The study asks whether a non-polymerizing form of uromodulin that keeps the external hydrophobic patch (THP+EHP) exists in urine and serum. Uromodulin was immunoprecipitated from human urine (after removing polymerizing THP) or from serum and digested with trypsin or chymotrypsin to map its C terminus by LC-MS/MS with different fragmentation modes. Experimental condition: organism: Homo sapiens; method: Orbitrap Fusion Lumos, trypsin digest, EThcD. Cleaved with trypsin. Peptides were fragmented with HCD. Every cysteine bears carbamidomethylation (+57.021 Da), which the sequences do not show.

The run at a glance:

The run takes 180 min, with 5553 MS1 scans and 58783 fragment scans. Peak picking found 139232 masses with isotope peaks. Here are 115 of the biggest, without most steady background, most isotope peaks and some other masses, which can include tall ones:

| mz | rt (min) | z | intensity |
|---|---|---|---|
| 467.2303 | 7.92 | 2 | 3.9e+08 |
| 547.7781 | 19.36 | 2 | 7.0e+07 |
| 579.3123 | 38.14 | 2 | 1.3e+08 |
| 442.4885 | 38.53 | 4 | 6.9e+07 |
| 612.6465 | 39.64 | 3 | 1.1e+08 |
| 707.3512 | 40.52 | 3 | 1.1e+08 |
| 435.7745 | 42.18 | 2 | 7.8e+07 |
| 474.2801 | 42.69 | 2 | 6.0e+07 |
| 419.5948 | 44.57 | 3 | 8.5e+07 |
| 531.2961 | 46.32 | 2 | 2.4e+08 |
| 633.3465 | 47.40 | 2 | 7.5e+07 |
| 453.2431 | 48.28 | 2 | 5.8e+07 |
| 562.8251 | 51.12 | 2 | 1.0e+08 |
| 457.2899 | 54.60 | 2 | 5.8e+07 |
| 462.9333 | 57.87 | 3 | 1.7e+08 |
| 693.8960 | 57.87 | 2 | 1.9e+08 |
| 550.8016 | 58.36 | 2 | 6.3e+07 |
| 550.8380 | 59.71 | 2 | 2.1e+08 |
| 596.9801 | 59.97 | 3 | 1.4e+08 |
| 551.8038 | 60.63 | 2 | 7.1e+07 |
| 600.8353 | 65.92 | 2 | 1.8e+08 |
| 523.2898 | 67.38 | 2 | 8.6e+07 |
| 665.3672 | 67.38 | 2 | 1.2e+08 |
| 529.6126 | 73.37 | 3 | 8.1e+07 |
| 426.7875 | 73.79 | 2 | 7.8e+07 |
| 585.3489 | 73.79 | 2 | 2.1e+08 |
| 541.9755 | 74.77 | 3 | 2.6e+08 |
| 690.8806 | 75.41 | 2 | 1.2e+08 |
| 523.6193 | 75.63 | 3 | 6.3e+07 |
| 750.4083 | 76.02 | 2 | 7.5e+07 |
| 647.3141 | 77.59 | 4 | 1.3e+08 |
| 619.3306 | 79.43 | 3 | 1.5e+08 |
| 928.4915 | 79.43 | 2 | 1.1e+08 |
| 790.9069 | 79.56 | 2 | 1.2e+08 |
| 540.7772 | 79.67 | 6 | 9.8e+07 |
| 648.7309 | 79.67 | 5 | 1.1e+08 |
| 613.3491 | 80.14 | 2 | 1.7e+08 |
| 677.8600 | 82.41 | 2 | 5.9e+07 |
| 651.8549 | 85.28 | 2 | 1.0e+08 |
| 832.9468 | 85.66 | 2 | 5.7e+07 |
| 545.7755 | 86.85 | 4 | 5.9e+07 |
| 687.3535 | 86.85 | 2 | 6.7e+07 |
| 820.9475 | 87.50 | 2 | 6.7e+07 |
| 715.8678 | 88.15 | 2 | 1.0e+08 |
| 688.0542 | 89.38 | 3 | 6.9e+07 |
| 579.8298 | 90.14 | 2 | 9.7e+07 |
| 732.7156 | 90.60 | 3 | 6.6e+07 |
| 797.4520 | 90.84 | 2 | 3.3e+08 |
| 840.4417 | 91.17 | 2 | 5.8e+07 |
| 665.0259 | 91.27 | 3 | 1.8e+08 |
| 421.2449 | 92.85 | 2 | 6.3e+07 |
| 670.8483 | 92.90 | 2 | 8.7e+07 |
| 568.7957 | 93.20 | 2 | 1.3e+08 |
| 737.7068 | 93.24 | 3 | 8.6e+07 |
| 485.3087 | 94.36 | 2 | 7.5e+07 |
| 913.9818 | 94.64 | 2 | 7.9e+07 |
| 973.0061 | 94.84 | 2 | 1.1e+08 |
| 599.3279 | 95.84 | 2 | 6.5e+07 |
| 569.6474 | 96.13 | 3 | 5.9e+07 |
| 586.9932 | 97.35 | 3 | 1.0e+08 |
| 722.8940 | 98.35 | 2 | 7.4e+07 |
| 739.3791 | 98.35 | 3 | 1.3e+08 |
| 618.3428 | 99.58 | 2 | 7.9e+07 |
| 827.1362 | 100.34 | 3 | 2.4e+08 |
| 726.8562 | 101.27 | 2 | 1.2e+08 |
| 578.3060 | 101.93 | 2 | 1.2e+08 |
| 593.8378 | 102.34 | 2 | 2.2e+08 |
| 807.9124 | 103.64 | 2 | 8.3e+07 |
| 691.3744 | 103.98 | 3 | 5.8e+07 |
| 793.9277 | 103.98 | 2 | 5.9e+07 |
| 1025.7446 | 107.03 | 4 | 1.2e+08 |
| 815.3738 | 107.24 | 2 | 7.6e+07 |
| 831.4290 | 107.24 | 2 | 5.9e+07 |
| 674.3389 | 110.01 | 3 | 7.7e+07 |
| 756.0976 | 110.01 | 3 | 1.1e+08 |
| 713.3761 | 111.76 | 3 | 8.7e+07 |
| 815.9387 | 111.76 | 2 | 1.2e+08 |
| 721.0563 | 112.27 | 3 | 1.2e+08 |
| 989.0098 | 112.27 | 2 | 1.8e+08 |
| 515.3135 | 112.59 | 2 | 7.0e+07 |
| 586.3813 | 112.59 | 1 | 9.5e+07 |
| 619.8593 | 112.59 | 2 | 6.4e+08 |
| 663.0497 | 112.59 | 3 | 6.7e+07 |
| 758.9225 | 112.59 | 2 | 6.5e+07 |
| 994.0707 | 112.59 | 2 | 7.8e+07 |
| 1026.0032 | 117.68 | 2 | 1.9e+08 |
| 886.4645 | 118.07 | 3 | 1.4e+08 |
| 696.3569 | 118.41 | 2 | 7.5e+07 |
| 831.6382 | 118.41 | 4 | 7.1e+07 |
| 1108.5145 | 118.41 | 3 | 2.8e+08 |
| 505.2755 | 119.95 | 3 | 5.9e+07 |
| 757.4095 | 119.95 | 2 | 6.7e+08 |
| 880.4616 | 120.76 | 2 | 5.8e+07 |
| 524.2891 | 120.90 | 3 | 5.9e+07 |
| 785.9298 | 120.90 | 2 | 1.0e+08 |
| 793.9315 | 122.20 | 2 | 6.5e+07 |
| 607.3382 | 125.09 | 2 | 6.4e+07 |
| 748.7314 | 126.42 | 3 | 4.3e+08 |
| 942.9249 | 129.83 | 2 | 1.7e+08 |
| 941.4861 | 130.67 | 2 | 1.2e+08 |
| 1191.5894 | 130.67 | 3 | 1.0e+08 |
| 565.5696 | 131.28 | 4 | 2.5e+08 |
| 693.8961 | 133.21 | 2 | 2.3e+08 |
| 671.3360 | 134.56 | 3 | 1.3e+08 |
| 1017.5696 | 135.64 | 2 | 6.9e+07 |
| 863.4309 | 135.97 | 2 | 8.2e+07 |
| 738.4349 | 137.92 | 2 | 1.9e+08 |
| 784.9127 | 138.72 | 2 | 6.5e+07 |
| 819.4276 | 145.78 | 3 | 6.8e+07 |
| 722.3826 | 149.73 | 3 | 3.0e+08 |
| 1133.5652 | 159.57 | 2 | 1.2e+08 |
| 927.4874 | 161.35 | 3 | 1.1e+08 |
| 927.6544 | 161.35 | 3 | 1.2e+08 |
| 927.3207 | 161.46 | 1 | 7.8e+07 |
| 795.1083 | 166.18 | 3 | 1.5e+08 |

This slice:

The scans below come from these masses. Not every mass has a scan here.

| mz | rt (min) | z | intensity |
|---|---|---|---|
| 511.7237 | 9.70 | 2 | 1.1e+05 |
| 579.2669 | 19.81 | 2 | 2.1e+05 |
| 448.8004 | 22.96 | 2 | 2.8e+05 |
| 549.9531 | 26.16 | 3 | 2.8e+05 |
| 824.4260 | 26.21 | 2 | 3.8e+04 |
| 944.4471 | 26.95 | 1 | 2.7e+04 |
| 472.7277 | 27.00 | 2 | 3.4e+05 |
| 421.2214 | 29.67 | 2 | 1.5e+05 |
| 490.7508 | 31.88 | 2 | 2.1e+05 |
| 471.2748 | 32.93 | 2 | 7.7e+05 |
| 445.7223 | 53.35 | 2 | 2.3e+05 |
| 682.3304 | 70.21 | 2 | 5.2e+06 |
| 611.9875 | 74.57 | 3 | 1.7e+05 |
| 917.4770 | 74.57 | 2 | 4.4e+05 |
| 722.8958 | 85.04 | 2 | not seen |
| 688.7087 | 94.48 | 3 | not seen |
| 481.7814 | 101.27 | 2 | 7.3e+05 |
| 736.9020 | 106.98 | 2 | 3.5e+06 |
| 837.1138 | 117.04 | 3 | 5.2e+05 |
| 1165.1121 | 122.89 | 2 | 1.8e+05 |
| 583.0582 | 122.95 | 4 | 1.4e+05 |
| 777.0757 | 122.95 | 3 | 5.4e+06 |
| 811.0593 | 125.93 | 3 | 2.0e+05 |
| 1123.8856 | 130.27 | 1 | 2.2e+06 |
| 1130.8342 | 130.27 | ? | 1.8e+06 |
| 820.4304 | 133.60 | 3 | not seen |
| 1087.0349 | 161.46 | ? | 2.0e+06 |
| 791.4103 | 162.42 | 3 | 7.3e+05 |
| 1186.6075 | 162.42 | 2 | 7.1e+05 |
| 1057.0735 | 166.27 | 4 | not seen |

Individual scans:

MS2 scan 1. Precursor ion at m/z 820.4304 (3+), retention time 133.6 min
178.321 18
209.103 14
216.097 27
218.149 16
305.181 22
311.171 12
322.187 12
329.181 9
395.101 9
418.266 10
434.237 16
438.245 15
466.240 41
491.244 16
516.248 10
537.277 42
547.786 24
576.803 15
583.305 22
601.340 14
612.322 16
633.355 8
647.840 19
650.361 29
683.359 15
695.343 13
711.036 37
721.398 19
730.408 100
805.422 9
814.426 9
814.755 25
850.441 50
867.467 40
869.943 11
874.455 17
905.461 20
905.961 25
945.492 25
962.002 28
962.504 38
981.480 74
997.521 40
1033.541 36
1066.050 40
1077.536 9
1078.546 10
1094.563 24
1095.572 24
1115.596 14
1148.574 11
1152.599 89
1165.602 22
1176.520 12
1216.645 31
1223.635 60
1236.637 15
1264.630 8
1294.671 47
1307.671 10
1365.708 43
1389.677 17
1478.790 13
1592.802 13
Peptide call: NTLHALAEMLAAAGLDHPSQLSAK
Probability: 99%
Peak identities:
mz,ion
209.103,int. HA
216.097,b2
218.149,y2
305.181,y3
311.171,b3-H2O
322.187,int. LHA
329.181,b3
418.266,y4
434.237,y8 2+
438.245,a4
466.240,b4
491.244,b9 2+
537.277,b5
547.786,b10 2+
576.803,y11 2+
583.305,b11 2+
612.322,y12 2+
633.355,y6
647.840,y13 2+
650.361,b6
683.359,y14 2+
711.036,y21 3+
721.398,b7
730.408,y7
805.422,y16 2+
814.426,p-H2O 3+
814.755,p-NH3 3+
850.441,b8
867.467,y8
869.943,y17 2+
905.461,y18 2+
905.961,y18 2+ iso1
962.002,y19 2+
962.504,y19 2+ iso1
981.480,b9
997.521,y20 2+
1066.050,y21 2+
1077.536,b10-NH3
1078.546,y10-NH3
1094.563,b10
1095.572,y10
1148.574,b11-NH3
1152.599,y11
1165.602,b11
1223.635,y12
1236.637,b12
1294.671,y13
1307.671,b13
1365.708,y14
1478.790,y15
1592.802,b16

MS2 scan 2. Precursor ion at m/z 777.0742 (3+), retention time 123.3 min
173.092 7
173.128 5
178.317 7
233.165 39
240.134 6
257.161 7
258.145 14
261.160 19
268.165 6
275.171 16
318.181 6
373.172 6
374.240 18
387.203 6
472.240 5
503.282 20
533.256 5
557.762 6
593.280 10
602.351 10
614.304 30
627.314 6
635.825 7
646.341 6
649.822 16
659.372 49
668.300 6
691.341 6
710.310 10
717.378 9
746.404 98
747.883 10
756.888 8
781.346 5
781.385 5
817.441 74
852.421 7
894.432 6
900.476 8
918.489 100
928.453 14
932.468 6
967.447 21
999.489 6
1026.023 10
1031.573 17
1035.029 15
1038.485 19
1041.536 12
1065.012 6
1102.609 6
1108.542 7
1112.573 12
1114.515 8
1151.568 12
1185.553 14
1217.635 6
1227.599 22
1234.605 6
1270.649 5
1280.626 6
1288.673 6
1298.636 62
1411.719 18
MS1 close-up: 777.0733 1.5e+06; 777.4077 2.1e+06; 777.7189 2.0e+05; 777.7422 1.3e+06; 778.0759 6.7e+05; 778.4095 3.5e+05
Peptide call: LFGSIGTHDIADALTASGVEVQK
Probability: 99%
Peak identities:
mz,ion
173.092,int. TA
233.165,a2
257.161,y2-H2O
258.145,y2-NH3
261.160,b2
275.171,y2
318.181,b3
373.172,int. SGVE
374.240,y3
387.203,b4-H2O
503.282,y4
602.351,y5
614.304,b12 2+
649.822,b13 2+
659.372,y6
746.404,y7
747.883,b15-H2O 2+
756.888,b15 2+
817.441,y8
900.476,y9-H2O
918.489,y9
928.453,b9
1026.023,y21-H2O 2+
1031.573,y10
1035.029,y21 2+
1041.536,b10
1102.609,y11
1112.573,b11
1217.635,y12
1227.599,b12
1270.649,a13
1280.626,b13-H2O
1288.673,y13
1298.636,b13
1411.719,b14

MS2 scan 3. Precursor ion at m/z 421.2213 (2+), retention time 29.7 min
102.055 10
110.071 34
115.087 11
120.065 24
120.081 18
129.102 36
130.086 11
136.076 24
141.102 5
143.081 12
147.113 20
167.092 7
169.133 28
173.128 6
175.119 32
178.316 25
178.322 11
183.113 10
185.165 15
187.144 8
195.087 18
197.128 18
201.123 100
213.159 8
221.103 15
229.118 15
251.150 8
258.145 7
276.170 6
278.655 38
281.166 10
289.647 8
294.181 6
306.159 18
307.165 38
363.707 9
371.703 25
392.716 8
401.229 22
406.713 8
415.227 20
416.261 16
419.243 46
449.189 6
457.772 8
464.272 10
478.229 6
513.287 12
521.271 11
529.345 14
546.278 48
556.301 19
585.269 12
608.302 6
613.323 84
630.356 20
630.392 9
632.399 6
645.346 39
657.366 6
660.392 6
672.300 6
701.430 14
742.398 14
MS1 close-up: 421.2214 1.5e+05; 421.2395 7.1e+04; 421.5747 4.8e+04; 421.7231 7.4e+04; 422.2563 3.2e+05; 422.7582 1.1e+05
Peptide call: DLGHLMR
Probability: 99%
Peak identities:
mz,ion
110.071,immonium H
175.119,y1
201.123,a2
229.118,b2
258.145,a3
278.655,y4 2+
306.159,y2
307.165,y5 2+
363.707,y6 2+
401.229,y3-H2O
419.243,y3
556.301,y4
613.323,y5

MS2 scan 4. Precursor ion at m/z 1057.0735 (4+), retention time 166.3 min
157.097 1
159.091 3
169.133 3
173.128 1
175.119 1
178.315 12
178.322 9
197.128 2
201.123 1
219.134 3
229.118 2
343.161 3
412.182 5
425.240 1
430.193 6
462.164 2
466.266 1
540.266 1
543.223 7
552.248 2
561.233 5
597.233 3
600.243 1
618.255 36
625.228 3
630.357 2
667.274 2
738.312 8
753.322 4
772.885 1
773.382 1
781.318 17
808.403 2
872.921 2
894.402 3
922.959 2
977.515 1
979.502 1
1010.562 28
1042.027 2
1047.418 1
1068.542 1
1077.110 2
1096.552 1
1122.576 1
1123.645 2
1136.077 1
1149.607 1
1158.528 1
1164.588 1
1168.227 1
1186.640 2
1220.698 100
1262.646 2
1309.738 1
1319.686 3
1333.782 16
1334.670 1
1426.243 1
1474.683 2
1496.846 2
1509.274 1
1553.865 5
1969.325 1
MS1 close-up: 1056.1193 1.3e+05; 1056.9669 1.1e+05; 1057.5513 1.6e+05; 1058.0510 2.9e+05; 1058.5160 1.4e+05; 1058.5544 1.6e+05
Peptide call: not identified

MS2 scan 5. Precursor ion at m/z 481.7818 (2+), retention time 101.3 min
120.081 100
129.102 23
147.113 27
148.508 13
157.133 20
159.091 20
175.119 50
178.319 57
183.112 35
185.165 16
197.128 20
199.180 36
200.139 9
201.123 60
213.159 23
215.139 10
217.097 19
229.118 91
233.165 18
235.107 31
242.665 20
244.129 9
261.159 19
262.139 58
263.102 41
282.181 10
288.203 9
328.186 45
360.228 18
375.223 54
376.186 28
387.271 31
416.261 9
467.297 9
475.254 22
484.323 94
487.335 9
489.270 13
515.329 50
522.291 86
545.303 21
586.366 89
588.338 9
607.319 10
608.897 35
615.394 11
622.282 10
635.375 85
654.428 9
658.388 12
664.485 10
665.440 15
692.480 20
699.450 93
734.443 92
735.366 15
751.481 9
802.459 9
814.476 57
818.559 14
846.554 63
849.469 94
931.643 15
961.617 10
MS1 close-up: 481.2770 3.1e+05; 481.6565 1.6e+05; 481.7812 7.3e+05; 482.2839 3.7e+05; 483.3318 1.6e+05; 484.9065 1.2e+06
Peptide call: LDVLFLDK
Probability: 99%
Peak identities:
mz,ion
120.081,immonium F
129.102,y1-H2O
147.113,y1
201.123,a2
229.118,b2
244.129,y2-H2O
262.139,y2
328.186,b3
360.228,int. VLF
375.223,y3
475.254,int. DVLF
489.270,int. LFLD
522.291,y4
588.338,b5
635.375,y5
734.443,y6
849.469,y7
Likely co-fragmented peptide: FDLAQLVR, 2+, precursor 481.28. Ions: y1 175.119, b2 263.102, b3 376.186, y3 387.271, y4 515.329, y5 586.366, y6 699.450, y7 814.476

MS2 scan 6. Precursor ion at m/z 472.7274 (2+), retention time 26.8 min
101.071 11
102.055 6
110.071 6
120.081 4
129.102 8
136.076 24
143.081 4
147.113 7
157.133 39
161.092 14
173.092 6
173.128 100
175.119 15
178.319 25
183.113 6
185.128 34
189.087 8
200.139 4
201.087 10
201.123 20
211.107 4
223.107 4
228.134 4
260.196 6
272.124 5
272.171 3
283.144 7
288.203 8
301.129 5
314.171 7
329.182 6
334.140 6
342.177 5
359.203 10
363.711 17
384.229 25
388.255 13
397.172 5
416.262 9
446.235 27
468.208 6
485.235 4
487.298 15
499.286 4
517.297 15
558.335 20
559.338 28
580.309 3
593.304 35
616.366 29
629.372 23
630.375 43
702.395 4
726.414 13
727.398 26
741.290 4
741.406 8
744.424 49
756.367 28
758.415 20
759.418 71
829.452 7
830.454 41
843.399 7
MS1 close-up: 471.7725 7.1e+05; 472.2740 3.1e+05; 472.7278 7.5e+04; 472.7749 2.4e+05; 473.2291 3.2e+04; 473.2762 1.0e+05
Peptide call: TSYFSPSR
Probability: 99%
Peak identities:
mz,ion
120.081,immonium F
136.076,immonium Y
161.092,a2
175.119,y1
189.087,b2
334.140,b3-H2O
342.177,y3-NH3
359.203,y3
446.235,y4
593.304,y5
756.367,y6
843.399,y7
Likely co-fragmented peptide: LAEAAAQLR, 2+, precursor 471.77. Ions: b2 185.128, y2 288.203, b3 314.171, y3 416.262, y4 487.298, y5 558.335, y6 629.372, y7 758.415, y8 829.452

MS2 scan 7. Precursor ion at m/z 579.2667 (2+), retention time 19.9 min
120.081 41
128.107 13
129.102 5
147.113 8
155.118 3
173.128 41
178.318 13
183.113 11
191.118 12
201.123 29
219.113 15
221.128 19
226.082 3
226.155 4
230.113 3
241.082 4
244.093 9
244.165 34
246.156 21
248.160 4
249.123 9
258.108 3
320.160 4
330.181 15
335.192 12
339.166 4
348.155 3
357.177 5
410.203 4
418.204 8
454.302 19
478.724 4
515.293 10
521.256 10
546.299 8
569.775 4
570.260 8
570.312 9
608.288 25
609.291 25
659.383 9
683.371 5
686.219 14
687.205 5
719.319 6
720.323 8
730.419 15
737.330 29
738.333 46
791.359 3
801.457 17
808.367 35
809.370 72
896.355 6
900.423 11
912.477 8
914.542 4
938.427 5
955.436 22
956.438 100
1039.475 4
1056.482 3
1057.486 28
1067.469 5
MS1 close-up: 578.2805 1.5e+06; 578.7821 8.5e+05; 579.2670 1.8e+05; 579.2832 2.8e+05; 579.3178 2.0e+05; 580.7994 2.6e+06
Peptide call: QEGCNDPLPK
Probability: 90%
Peak identities:
mz,ion
129.102,y1-H2O
147.113,y1
226.155,y2-H2O
230.113,a2
241.082,b2-NH3
244.165,y2
258.108,b2
454.302,y4
570.260,p-H2O 2+
683.371,y6
686.219,b6-H2O
687.205,b6-NH3
896.355,b8-H2O
900.423,y8
Likely co-fragmented peptide: ENLAALKGDAR, 2+, precursor 579.32. Ions: b2 244.093, y2 246.156, b3 357.177, y4 418.204, y5 546.299, y6 659.383, y7 730.419, y8 801.457, b9 912.477, y9 914.542

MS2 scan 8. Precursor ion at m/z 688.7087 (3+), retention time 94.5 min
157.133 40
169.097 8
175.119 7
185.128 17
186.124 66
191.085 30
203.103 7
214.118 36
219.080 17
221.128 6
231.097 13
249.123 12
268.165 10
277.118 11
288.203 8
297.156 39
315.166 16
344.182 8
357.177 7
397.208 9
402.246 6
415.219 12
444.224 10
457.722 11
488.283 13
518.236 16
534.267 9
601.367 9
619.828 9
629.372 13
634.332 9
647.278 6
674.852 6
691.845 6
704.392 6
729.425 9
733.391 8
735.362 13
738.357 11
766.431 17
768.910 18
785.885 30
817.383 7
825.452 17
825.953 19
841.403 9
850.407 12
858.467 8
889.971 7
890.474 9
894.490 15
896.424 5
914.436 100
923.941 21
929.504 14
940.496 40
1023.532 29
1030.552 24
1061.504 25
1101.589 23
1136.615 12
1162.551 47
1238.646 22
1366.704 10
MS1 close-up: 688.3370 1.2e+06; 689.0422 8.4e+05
Peptide call: AITELAVQHATAEQIAELR
Probability: 50%
Could also be: AITELAVQHATAEQLAELR, 50%
Peak identities, assuming the first:
mz,ion
157.133,a2
175.119,y1
185.128,b2
268.165,b3-H2O
288.203,y2
344.182,int. ITE
397.208,b4-H2O
415.219,b4
488.283,y4
601.367,y5
619.828,y11 2+
674.852,y12-H2O 2+
729.425,y6
733.391,y13 2+
768.910,y14 2+
825.452,y15 2+
825.953,y15 2+ iso1
858.467,y7
889.971,y16 2+
890.474,y16 2+ iso1
929.504,y8
940.496,y17 2+
1030.552,y9
1101.589,y10
1238.646,y11
1366.704,y12
Likely co-fragmented peptide: SMFETADM(ox)IEQHNLLNR, 3+, precursor 688.99. Ions: b2 219.080, y3 402.246, y5 629.372, y6 766.431, y7 894.490, y8 1023.532, y9 1136.615

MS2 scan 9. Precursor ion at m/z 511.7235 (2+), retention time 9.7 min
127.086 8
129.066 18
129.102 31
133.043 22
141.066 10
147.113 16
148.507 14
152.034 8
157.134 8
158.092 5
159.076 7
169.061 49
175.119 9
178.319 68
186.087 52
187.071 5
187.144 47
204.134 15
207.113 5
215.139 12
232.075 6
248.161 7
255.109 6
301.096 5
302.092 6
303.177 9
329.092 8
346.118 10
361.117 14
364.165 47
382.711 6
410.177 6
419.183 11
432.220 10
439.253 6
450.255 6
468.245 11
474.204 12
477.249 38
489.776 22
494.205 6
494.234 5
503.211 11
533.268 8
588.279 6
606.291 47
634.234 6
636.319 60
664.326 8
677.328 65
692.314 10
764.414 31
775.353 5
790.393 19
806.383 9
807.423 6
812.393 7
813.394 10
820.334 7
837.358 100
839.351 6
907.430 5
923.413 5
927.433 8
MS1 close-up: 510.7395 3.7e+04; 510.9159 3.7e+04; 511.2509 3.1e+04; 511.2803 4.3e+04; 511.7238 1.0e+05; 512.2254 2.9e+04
Peptide call: GQCAELCGK
Probability: 99%
Peak identities:
mz,ion
129.102,y1-H2O
133.043,immonium C(cam)
147.113,y1
158.092,a2
169.061,b2-NH3
186.087,b2
204.134,y2
232.075,int. CA
329.092,b3-NH3
346.118,b3
361.117,int. CAE
364.165,y3
410.177,y7-H2O 2+
419.183,y7 2+
474.204,y8-H2O 2+
477.249,y4
503.211,p-NH3 2+
588.279,y5-H2O
606.291,y5
677.328,y6
820.334,y7-NH3
837.358,y7

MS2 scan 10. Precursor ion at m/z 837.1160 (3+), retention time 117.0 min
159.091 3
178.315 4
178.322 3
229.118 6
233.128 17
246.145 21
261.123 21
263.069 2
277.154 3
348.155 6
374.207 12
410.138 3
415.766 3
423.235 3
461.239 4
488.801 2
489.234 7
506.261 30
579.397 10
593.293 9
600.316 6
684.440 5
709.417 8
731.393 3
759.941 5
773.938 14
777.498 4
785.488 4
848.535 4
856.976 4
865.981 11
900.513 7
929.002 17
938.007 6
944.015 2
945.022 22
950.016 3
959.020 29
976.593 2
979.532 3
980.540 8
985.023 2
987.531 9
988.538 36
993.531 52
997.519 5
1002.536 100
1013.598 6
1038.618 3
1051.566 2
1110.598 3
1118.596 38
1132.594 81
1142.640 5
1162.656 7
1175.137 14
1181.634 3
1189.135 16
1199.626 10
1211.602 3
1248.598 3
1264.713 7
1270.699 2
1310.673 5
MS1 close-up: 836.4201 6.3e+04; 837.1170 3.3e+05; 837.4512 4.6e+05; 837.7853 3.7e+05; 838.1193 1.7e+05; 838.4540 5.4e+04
Peptide call: VRLPLPTAQGEVREPSWSPYLN
Probability: 99%
Peak identities:
mz,ion
159.091,immonium W
229.118,y2-NH3
233.128,int. PY-CO
246.145,y2
261.123,int. PY
277.154,int. YL
348.155,int. SPY
374.207,int. PYL
415.766,b8-H2O 2+
461.239,int. SPYL
488.801,b9 2+
489.234,y4-NH3
506.261,y4
579.397,b5
593.293,y5
709.417,b13 2+
773.938,b14 2+
777.498,b7
848.535,b8
856.976,b16-H2O 2+
865.981,b16 2+
950.016,b17-H2O 2+
959.020,b17 2+
976.593,b9
993.531,b18-H2O 2+
1002.536,b18 2+
1132.594,b20 2+
1162.656,b11
1189.135,b21 2+
1248.598,y10

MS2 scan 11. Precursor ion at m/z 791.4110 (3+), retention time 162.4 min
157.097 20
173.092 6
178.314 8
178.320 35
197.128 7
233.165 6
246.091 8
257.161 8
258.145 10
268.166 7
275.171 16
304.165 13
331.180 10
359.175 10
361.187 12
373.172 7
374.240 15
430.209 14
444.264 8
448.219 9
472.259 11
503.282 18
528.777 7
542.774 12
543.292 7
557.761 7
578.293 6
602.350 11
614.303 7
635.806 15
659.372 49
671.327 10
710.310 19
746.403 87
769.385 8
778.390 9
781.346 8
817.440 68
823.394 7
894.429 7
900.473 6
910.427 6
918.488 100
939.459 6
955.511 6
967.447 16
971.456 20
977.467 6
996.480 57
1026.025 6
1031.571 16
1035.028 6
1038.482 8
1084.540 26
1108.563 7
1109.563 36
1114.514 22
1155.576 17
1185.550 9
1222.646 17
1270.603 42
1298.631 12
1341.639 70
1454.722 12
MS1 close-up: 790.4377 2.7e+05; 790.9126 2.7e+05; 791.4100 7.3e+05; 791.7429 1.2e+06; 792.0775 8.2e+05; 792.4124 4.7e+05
Compared with scan 2, the neutral mass is about 43.01 Da heavier. Shared peaks include scan 2's y4, y5, y6, y7, y8, y9, y10 and y21 2+. Shifted by that mass: scan 2's b2 to 304.165, b3 to 361.187, b9 to 971.456, b10 to 1084.540, b11 to 1155.576.
Peptide call: (carb)-LFGSIGTHDIADALTASGVEVQK
Probability: 80%
Peak identities:
mz,ion
157.097,b1
173.092,int. TA
257.161,y2-H2O
258.145,y2-NH3
275.171,y2
304.165,b2
361.187,b3
373.172,int. SGVE
374.240,y3
430.209,b4-H2O
448.219,b4
503.282,y4
542.774,b10 2+
543.292,b5-H2O
578.293,b11 2+
602.350,y5
635.806,b12 2+
659.372,y6
671.327,b13 2+
746.403,y7
769.385,b15-H2O 2+
778.390,b15 2+
817.440,y8
900.473,y9-H2O
918.488,y9
971.456,b9
1026.025,y21-H2O 2+
1031.571,y10
1035.028,y21 2+
1084.540,b10
1108.563,y22 2+
1155.576,b11
1270.603,b12
1341.639,b13
1454.722,b14

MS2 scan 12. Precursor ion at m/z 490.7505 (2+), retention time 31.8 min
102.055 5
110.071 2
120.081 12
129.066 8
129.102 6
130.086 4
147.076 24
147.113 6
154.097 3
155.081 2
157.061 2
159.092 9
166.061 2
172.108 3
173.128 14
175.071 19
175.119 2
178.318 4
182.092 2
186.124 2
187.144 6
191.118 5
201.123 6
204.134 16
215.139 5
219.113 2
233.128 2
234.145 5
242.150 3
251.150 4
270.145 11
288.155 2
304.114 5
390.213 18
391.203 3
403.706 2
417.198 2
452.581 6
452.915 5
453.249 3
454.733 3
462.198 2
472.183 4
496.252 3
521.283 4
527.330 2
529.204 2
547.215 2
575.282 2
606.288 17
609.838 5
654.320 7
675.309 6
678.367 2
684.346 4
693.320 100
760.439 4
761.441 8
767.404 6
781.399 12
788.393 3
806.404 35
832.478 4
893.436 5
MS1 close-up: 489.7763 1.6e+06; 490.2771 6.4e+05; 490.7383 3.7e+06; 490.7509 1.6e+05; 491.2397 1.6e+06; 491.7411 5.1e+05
Peptide call: QAPYAQFR
Probability: 90%
Peak identities:
mz,ion
120.081,immonium F
172.108,a2
175.119,y1
182.092,b2-H2O
391.203,y6 2+
521.283,y4
684.346,y5
781.399,y6
Likely co-fragmented peptide: SSISDTWGK, 2+, precursor 490.74. Ions: y1 147.113, b2 175.071, y2 204.134, b3 288.155, y3 390.213, y5 606.288, y6 693.320, y7 806.404, y8 893.436

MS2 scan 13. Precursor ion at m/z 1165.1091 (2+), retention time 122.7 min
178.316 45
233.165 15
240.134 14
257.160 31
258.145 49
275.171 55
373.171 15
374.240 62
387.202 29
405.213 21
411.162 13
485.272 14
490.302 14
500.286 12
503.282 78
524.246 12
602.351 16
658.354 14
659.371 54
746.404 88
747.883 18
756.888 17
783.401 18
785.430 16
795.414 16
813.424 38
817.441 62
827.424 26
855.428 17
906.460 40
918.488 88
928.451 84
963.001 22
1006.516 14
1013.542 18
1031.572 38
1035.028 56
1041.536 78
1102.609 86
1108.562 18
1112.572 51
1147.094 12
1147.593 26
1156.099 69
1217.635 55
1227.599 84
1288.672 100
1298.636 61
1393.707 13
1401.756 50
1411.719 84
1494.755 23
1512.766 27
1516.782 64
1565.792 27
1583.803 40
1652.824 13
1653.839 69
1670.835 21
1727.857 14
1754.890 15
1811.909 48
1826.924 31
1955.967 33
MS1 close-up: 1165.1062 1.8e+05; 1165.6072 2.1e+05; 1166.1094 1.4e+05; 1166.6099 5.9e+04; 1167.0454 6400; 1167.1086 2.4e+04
Same neutral mass as scan 2, in a different charge state. Recurring here: scan 2's y7, y8, y9, y10, y11, y12, y13 and y21 2+.
Peptide call: LFGSIGTHDIADALTASGVEVQK
Probability: 99%
Peak identities:
mz,ion
233.165,a2
257.160,y2-H2O
258.145,y2-NH3
275.171,y2
373.171,int. SGVE
374.240,y3
387.202,b4-H2O
405.213,b4
411.162,int. GTHD
485.272,y4-H2O
500.286,b5-H2O
503.282,y4
602.351,y5
658.354,b7-H2O
659.371,y6
746.404,y7
747.883,b15-H2O 2+
756.888,b15 2+
783.401,b16-H2O 2+
785.430,a8
795.414,b8-H2O
813.424,b8
817.441,y8
827.424,y16 2+
855.428,b18-H2O 2+
906.460,y18 2+
918.488,y9
928.451,b9
963.001,y19 2+
1006.516,y20 2+
1013.542,a10
1031.572,y10
1035.028,y21 2+
1041.536,b10
1102.609,y11
1108.562,y22 2+
1112.572,b11
1156.099,p-H2O 2+
1217.635,y12
1227.599,b12
1288.672,y13
1298.636,b13
1393.707,b14-H2O
1401.756,y14
1411.719,b14
1494.755,b15-H2O
1512.766,b15
1516.782,y15
1565.792,b16-H2O
1583.803,b16
1652.824,b17-H2O
1653.839,y16
1670.835,b17
1727.857,b18
1754.890,y17
1811.909,y18
1826.924,b19
1955.967,b20

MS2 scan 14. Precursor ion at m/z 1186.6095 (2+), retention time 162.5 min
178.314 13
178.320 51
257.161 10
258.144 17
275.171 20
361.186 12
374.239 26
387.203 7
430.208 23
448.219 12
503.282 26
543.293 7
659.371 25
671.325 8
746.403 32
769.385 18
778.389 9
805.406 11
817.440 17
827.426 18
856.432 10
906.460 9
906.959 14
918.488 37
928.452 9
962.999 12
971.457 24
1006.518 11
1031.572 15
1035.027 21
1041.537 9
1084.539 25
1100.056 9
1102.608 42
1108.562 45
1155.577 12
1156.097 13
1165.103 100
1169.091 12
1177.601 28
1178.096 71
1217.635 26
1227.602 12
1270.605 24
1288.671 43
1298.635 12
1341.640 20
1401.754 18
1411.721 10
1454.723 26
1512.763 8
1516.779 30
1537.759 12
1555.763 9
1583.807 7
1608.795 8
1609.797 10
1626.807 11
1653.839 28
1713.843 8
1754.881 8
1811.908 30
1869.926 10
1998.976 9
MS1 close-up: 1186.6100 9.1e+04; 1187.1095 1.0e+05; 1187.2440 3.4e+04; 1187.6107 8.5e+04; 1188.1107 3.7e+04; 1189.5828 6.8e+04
Peptide call: (carb)-LFGSIGTHDIADALTASGVEVQK
Probability: 40%
Peak identities:
mz,ion
257.161,y2-H2O
258.144,y2-NH3
275.171,y2
361.186,b3
374.239,y3
430.208,b4-H2O
448.219,b4
503.282,y4
543.293,b5-H2O
659.371,y6
671.325,b13 2+
746.403,y7
769.385,b15-H2O 2+
778.389,b15 2+
817.440,y8
827.426,y16 2+
856.432,b8
906.460,y18 2+
906.959,y18 2+ iso1
918.488,y9
962.999,y19 2+
971.457,b9
1006.518,y20 2+
1031.572,y10
1035.027,y21 2+
1084.539,b10
1100.056,y22-NH3 2+
1102.608,y11
1108.562,y22 2+
1155.577,b11
1177.601,p-H2O 2+
1178.096,p-NH3 2+
1217.635,y12
1270.605,b12
1288.671,y13
1341.640,b13
1401.754,y14
1454.723,b14
1516.779,y15
1537.759,b15-H2O
1555.763,b15
1608.795,b16-H2O
1609.797,b16-H2O iso1
1626.807,b16
1653.839,y16
1713.843,b17
1754.881,y17
1811.908,y18
1869.926,b19
1998.976,b20

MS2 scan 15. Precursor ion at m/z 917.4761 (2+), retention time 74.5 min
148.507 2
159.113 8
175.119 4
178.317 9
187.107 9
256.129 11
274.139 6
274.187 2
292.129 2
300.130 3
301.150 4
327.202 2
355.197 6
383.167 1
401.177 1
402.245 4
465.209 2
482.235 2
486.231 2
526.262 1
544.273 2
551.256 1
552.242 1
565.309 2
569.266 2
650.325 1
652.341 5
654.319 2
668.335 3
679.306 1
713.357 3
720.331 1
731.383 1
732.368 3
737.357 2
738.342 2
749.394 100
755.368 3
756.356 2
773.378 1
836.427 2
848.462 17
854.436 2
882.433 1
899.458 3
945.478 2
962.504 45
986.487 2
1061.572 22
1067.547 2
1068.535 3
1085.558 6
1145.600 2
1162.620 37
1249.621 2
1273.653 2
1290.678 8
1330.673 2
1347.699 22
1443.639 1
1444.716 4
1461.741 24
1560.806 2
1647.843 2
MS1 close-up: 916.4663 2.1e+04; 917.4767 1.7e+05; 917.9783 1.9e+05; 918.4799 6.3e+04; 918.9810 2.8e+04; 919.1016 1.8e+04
Peptide call: SVSVNGQTVNVPSYQVR
Probability: 99%
Peak identities:
mz,ion
159.113,a2
175.119,y1
187.107,b2
256.129,b3-H2O
274.139,b3
274.187,y2
292.129,int. YQ
300.130,int. NGQ
301.150,int. SVN
355.197,b4-H2O
401.177,int. NGQT
402.245,y3
526.262,b6-H2O
544.273,b6
565.309,y4
652.341,y5
654.319,b7-H2O
732.368,y6-NH3
749.394,y6
755.368,b8-H2O
756.356,b8-NH3
773.378,b8
848.462,y7
854.436,b9-H2O
945.478,y8-NH3
962.504,y8
986.487,b10
1061.572,y9
1067.547,b11-H2O
1068.535,b11-NH3
1085.558,b11
1145.600,y10-NH3
1162.620,y10
1273.653,y11-NH3
1290.678,y11
1330.673,y12-NH3
1347.699,y12
1444.716,y13-NH3
1461.741,y13
1560.806,y14
1647.843,y15

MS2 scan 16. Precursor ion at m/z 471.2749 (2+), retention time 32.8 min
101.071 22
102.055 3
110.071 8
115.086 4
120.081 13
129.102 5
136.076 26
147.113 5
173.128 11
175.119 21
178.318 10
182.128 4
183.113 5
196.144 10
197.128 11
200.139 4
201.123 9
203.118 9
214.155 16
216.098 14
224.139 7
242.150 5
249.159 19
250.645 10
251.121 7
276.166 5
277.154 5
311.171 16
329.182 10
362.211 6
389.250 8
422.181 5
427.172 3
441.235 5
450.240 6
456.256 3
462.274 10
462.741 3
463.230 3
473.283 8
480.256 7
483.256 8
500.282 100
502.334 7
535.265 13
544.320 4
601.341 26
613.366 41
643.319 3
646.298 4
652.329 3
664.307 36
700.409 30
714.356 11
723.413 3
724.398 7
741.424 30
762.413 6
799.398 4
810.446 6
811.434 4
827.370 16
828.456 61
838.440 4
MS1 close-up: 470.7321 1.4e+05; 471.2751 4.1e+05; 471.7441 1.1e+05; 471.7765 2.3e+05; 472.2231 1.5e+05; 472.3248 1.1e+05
Peptide call: LSQLPVER
Probability: 50%
Could also be: ISQLPVER, 50%
Peak identities, assuming the first:
mz,ion
101.071,immonium Q
102.055,immonium E
173.128,a2
175.119,y1
183.113,b2-H2O
197.128,int. PV
201.123,b2
214.155,int. QL-CO
216.098,int. SQ
242.150,int. QL
250.645,y4 2+
311.171,b3-H2O
329.182,b3
362.211,y6-H2O 2+
483.256,y4-NH3
500.282,y4
613.366,y5
723.413,y6-H2O
724.398,y6-NH3
741.424,y6
810.446,y7-H2O
811.434,y7-NH3
828.456,y7
Likely co-fragmented peptide: LYELCSR, 2+, precursor 470.73. Ions: b2 277.154, y3 422.181, y4 535.265, y5 664.307, y6 827.370

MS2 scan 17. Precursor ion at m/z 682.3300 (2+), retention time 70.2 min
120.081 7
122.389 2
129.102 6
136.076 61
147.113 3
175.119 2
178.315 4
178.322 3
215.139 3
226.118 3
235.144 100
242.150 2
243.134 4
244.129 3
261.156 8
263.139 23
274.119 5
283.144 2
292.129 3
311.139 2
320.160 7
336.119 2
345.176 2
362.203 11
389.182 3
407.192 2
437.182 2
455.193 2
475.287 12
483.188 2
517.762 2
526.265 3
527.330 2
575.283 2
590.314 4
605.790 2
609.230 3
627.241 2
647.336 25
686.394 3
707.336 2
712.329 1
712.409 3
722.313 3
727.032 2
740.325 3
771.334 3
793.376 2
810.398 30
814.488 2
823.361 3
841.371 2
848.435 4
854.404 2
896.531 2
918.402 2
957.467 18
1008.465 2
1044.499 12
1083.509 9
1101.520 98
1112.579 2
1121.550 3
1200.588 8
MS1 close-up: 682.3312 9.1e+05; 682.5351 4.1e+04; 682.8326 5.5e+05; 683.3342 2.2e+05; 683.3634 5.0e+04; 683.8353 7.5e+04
Peptide call: YVGSFYGDLTNK
Probability: 99%
Peak identities:
mz,ion
120.081,immonium F
129.102,y1-H2O
136.076,immonium Y
147.113,y1
215.139,int. LT
235.144,a2
244.129,y2-NH3
261.156,y2
263.139,b2
274.119,int. GSF-H2O
283.144,int. FY-CO
292.129,int. GSF
311.139,int. FY
320.160,b3
336.119,int. YGD
345.176,y3-NH3
362.203,y3
389.182,b4-H2O
407.192,b4
455.193,int. GSFY
475.287,y4
483.188,int. FYGD
590.314,y5
647.336,y6
793.376,y7-NH3
810.398,y7
957.467,y8
1044.499,y9
1083.509,y10-H2O
1101.520,y10
1200.588,y11

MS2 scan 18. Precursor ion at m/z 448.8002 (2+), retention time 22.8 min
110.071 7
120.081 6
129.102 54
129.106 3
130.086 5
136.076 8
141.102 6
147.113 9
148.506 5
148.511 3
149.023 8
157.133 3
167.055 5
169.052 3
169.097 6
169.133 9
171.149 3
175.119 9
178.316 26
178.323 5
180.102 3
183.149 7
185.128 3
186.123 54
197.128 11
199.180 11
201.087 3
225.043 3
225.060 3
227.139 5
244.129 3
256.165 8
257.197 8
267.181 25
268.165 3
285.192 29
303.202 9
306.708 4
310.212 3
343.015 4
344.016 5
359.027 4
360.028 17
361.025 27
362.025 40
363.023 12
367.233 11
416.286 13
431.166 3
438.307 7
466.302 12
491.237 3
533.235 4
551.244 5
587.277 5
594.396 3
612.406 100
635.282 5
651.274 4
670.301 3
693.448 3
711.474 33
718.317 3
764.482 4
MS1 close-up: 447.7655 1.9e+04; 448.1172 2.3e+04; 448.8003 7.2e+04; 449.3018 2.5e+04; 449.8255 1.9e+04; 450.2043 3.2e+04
Peptide call: GKVPVLGVK
Probability: 99%
Peak identities:
mz,ion
129.102,y1-H2O
130.086,y1-NH3
147.113,y1
169.097,b2-NH3
169.133,int. VP-CO
186.123,b2
197.128,int. VP
257.197,a3
267.181,b3-H2O
268.165,b3-NH3
285.192,b3
303.202,y3
306.708,y6 2+
310.212,int. PVL
367.233,b8-NH3 2+
416.286,y4
466.302,int. PVLGV
594.396,b6
612.406,y6
711.474,y7

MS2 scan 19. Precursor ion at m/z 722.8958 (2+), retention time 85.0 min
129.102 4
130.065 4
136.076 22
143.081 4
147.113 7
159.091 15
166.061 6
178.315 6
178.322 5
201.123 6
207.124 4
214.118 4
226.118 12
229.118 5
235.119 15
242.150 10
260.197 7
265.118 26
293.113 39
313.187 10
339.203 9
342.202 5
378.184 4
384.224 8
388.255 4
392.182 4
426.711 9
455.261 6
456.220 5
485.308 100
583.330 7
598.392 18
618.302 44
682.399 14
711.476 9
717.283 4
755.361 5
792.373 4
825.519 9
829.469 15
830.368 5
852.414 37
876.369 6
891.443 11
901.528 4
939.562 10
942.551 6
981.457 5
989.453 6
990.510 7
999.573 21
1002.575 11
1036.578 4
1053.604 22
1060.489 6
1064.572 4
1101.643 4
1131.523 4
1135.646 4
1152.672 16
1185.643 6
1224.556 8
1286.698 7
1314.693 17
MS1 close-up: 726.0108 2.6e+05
Peptide call: YEVNNNLLPQIK
Probability: 99%
Peak identities:
mz,ion
129.102,y1-H2O
136.076,immonium Y
147.113,y1
201.123,int. EV-CO
214.118,int. VN
226.118,int. PQ
229.118,int. EV
242.150,int. QI
260.197,y2
265.118,a2
293.113,b2
339.203,int. LPQ
388.255,y3
392.182,b3
455.261,int. NNLL
456.220,int. NNNL
485.308,y4
598.392,y5
711.476,y6
717.283,b6-NH3
825.519,y7
830.368,b7-NH3
939.562,y8
1036.578,y9-NH3
1053.604,y9
1135.646,y10-NH3
1152.672,y10
Likely co-fragmented peptide: RNQAIVFLGWEPHPMNTR, 3+, precursor 722.71. Ions: b5 583.330, y5 618.302, b6 682.399, y6 755.361, b7 829.469, y7 852.414, b8 942.551, y8 981.457, b9 999.573, y10 1224.556, b11 1314.693

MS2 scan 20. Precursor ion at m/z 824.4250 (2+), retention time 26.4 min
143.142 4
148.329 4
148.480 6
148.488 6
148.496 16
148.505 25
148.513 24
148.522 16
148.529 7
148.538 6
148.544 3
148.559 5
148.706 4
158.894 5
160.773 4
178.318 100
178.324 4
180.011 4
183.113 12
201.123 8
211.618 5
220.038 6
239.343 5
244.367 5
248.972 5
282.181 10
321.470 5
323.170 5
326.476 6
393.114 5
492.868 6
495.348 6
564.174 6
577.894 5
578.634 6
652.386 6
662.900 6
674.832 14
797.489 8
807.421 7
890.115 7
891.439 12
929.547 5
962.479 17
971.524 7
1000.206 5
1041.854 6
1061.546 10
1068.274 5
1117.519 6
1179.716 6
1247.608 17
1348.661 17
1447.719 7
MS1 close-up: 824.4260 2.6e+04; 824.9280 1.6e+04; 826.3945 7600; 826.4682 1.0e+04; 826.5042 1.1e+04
Peptide call: VTVTGEVATQEEKEK
Probability: 90%
Peak identities:
mz,ion
183.113,b2-H2O
201.123,b2
282.181,b3-H2O
674.832,y12 2+
891.439,y7
962.479,y8
1061.546,y9
1247.608,y11
1348.661,y12
1447.719,y13

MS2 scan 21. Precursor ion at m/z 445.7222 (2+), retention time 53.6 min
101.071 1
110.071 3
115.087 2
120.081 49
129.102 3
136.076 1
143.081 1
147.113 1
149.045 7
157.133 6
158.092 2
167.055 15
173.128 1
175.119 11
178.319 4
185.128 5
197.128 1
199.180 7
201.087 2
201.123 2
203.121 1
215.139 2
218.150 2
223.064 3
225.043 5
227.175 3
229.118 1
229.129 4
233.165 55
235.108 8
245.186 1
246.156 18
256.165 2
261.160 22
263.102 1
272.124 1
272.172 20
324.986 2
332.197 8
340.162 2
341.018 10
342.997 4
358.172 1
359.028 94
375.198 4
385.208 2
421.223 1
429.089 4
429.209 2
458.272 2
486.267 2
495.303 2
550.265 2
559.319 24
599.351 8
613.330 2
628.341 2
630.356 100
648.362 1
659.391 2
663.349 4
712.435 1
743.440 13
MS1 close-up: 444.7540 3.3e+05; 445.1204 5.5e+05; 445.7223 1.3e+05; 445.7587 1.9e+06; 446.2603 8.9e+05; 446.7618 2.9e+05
Peptide call: not identified

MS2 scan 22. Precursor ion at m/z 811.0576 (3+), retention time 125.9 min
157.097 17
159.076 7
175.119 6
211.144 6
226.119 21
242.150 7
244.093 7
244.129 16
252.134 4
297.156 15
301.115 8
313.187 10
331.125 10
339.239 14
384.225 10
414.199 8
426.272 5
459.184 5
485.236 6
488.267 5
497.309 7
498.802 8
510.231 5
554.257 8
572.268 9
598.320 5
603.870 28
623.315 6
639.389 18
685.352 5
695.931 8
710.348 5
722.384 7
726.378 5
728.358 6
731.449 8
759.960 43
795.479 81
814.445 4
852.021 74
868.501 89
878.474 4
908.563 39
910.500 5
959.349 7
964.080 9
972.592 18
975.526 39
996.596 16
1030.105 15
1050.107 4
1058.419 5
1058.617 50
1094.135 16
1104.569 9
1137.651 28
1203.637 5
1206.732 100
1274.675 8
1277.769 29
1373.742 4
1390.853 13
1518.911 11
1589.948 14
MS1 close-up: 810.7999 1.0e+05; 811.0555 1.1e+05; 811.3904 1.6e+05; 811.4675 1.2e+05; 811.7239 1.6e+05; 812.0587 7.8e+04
Peptide call: EQWDDGNNVVAVEPGVVIGYDR
Probability: 90%
Peak identities:
mz,ion
175.119,y1
488.267,y9 2+
510.231,y4
623.315,y5
722.384,y6
878.474,y8
959.349,b8
975.526,y9
1058.419,b9
1104.569,y10
1203.637,y11
1274.675,y12
1373.742,y13
Likely co-fragmented peptide: GVSAGDQLIAGALAPIKPGNALQLR, 3+, precursor 810.80. Ions: b2 157.097, b3 244.129, b8 728.358, y8 868.501, y9 996.596, y11 1206.732, y12 1277.769, y13 1390.853, y15 1518.911, y16 1589.948

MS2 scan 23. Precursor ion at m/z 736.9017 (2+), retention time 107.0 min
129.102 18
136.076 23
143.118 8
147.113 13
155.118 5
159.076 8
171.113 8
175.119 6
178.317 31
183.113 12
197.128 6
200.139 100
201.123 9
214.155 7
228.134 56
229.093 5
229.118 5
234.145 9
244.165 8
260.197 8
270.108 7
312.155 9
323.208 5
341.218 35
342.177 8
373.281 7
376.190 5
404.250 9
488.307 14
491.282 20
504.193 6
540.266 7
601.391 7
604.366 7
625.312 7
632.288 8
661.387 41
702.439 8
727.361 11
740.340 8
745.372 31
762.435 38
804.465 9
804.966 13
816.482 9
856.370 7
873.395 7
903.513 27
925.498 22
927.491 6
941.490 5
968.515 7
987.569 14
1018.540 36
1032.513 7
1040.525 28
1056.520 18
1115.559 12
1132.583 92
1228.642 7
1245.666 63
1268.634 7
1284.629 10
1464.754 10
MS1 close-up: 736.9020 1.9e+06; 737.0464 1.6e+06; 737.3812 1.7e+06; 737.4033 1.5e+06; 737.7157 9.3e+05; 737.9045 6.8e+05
Peptide call: NLLNDSNTLDLIK
Probability: 99%
Peak identities:
mz,ion
129.102,y1-H2O
147.113,y1
200.139,a2
201.123,int. LD-CO
228.134,b2
229.118,int. LD
260.197,y2
323.208,b3-H2O
341.218,b3
373.281,y3
488.307,y4
601.391,y5
702.439,y6
816.482,y7
903.513,y8
1018.540,y9
1115.559,y10-NH3
1132.583,y10
1228.642,y11-NH3
1245.666,y11

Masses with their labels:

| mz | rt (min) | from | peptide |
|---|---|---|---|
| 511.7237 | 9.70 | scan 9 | GQCAELCGK |
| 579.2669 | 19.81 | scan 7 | QEGCNDPLPK |
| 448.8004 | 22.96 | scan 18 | GKVPVLGVK |
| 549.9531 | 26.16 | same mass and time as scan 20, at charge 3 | VTVTGEVATQEEKEK |
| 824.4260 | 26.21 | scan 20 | VTVTGEVATQEEKEK |
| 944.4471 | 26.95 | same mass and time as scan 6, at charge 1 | TSYFSPSR |
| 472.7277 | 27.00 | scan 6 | TSYFSPSR |
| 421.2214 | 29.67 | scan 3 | DLGHLMR |
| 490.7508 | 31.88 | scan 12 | QAPYAQFR |
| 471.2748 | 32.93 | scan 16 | LSQLPVER (I or L uncertain) |
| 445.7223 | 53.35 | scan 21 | unknown |
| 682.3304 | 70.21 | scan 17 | YVGSFYGDLTNK |
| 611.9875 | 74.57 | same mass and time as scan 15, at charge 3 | SVSVNGQTVNVPSYQVR |
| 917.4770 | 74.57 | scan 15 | SVSVNGQTVNVPSYQVR |
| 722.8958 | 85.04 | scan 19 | YEVNNNLLPQIK |
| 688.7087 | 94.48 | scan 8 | AITELAVQHATAEQIAELR (I or L uncertain) |
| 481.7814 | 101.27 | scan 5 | LDVLFLDK |
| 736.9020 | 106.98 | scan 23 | NLLNDSNTLDLIK |
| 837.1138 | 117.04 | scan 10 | VRLPLPTAQGEVREPSWSPYLN |
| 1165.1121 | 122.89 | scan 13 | LFGSIGTHDIADALTASGVEVQK |
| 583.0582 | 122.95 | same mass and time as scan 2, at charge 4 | LFGSIGTHDIADALTASGVEVQK |
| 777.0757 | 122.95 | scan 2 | LFGSIGTHDIADALTASGVEVQK |
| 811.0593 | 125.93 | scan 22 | EQWDDGNNVVAVEPGVVIGYDR |
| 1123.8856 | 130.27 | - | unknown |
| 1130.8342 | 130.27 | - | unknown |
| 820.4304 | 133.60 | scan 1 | NTLHALAEMLAAAGLDHPSQLSAK |
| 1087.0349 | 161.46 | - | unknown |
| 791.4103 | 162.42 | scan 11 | (carb)-LFGSIGTHDIADALTASGVEVQK (uncertain) |
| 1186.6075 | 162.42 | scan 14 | (carb)-LFGSIGTHDIADALTASGVEVQK (only a guess) |
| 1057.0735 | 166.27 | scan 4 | unknown |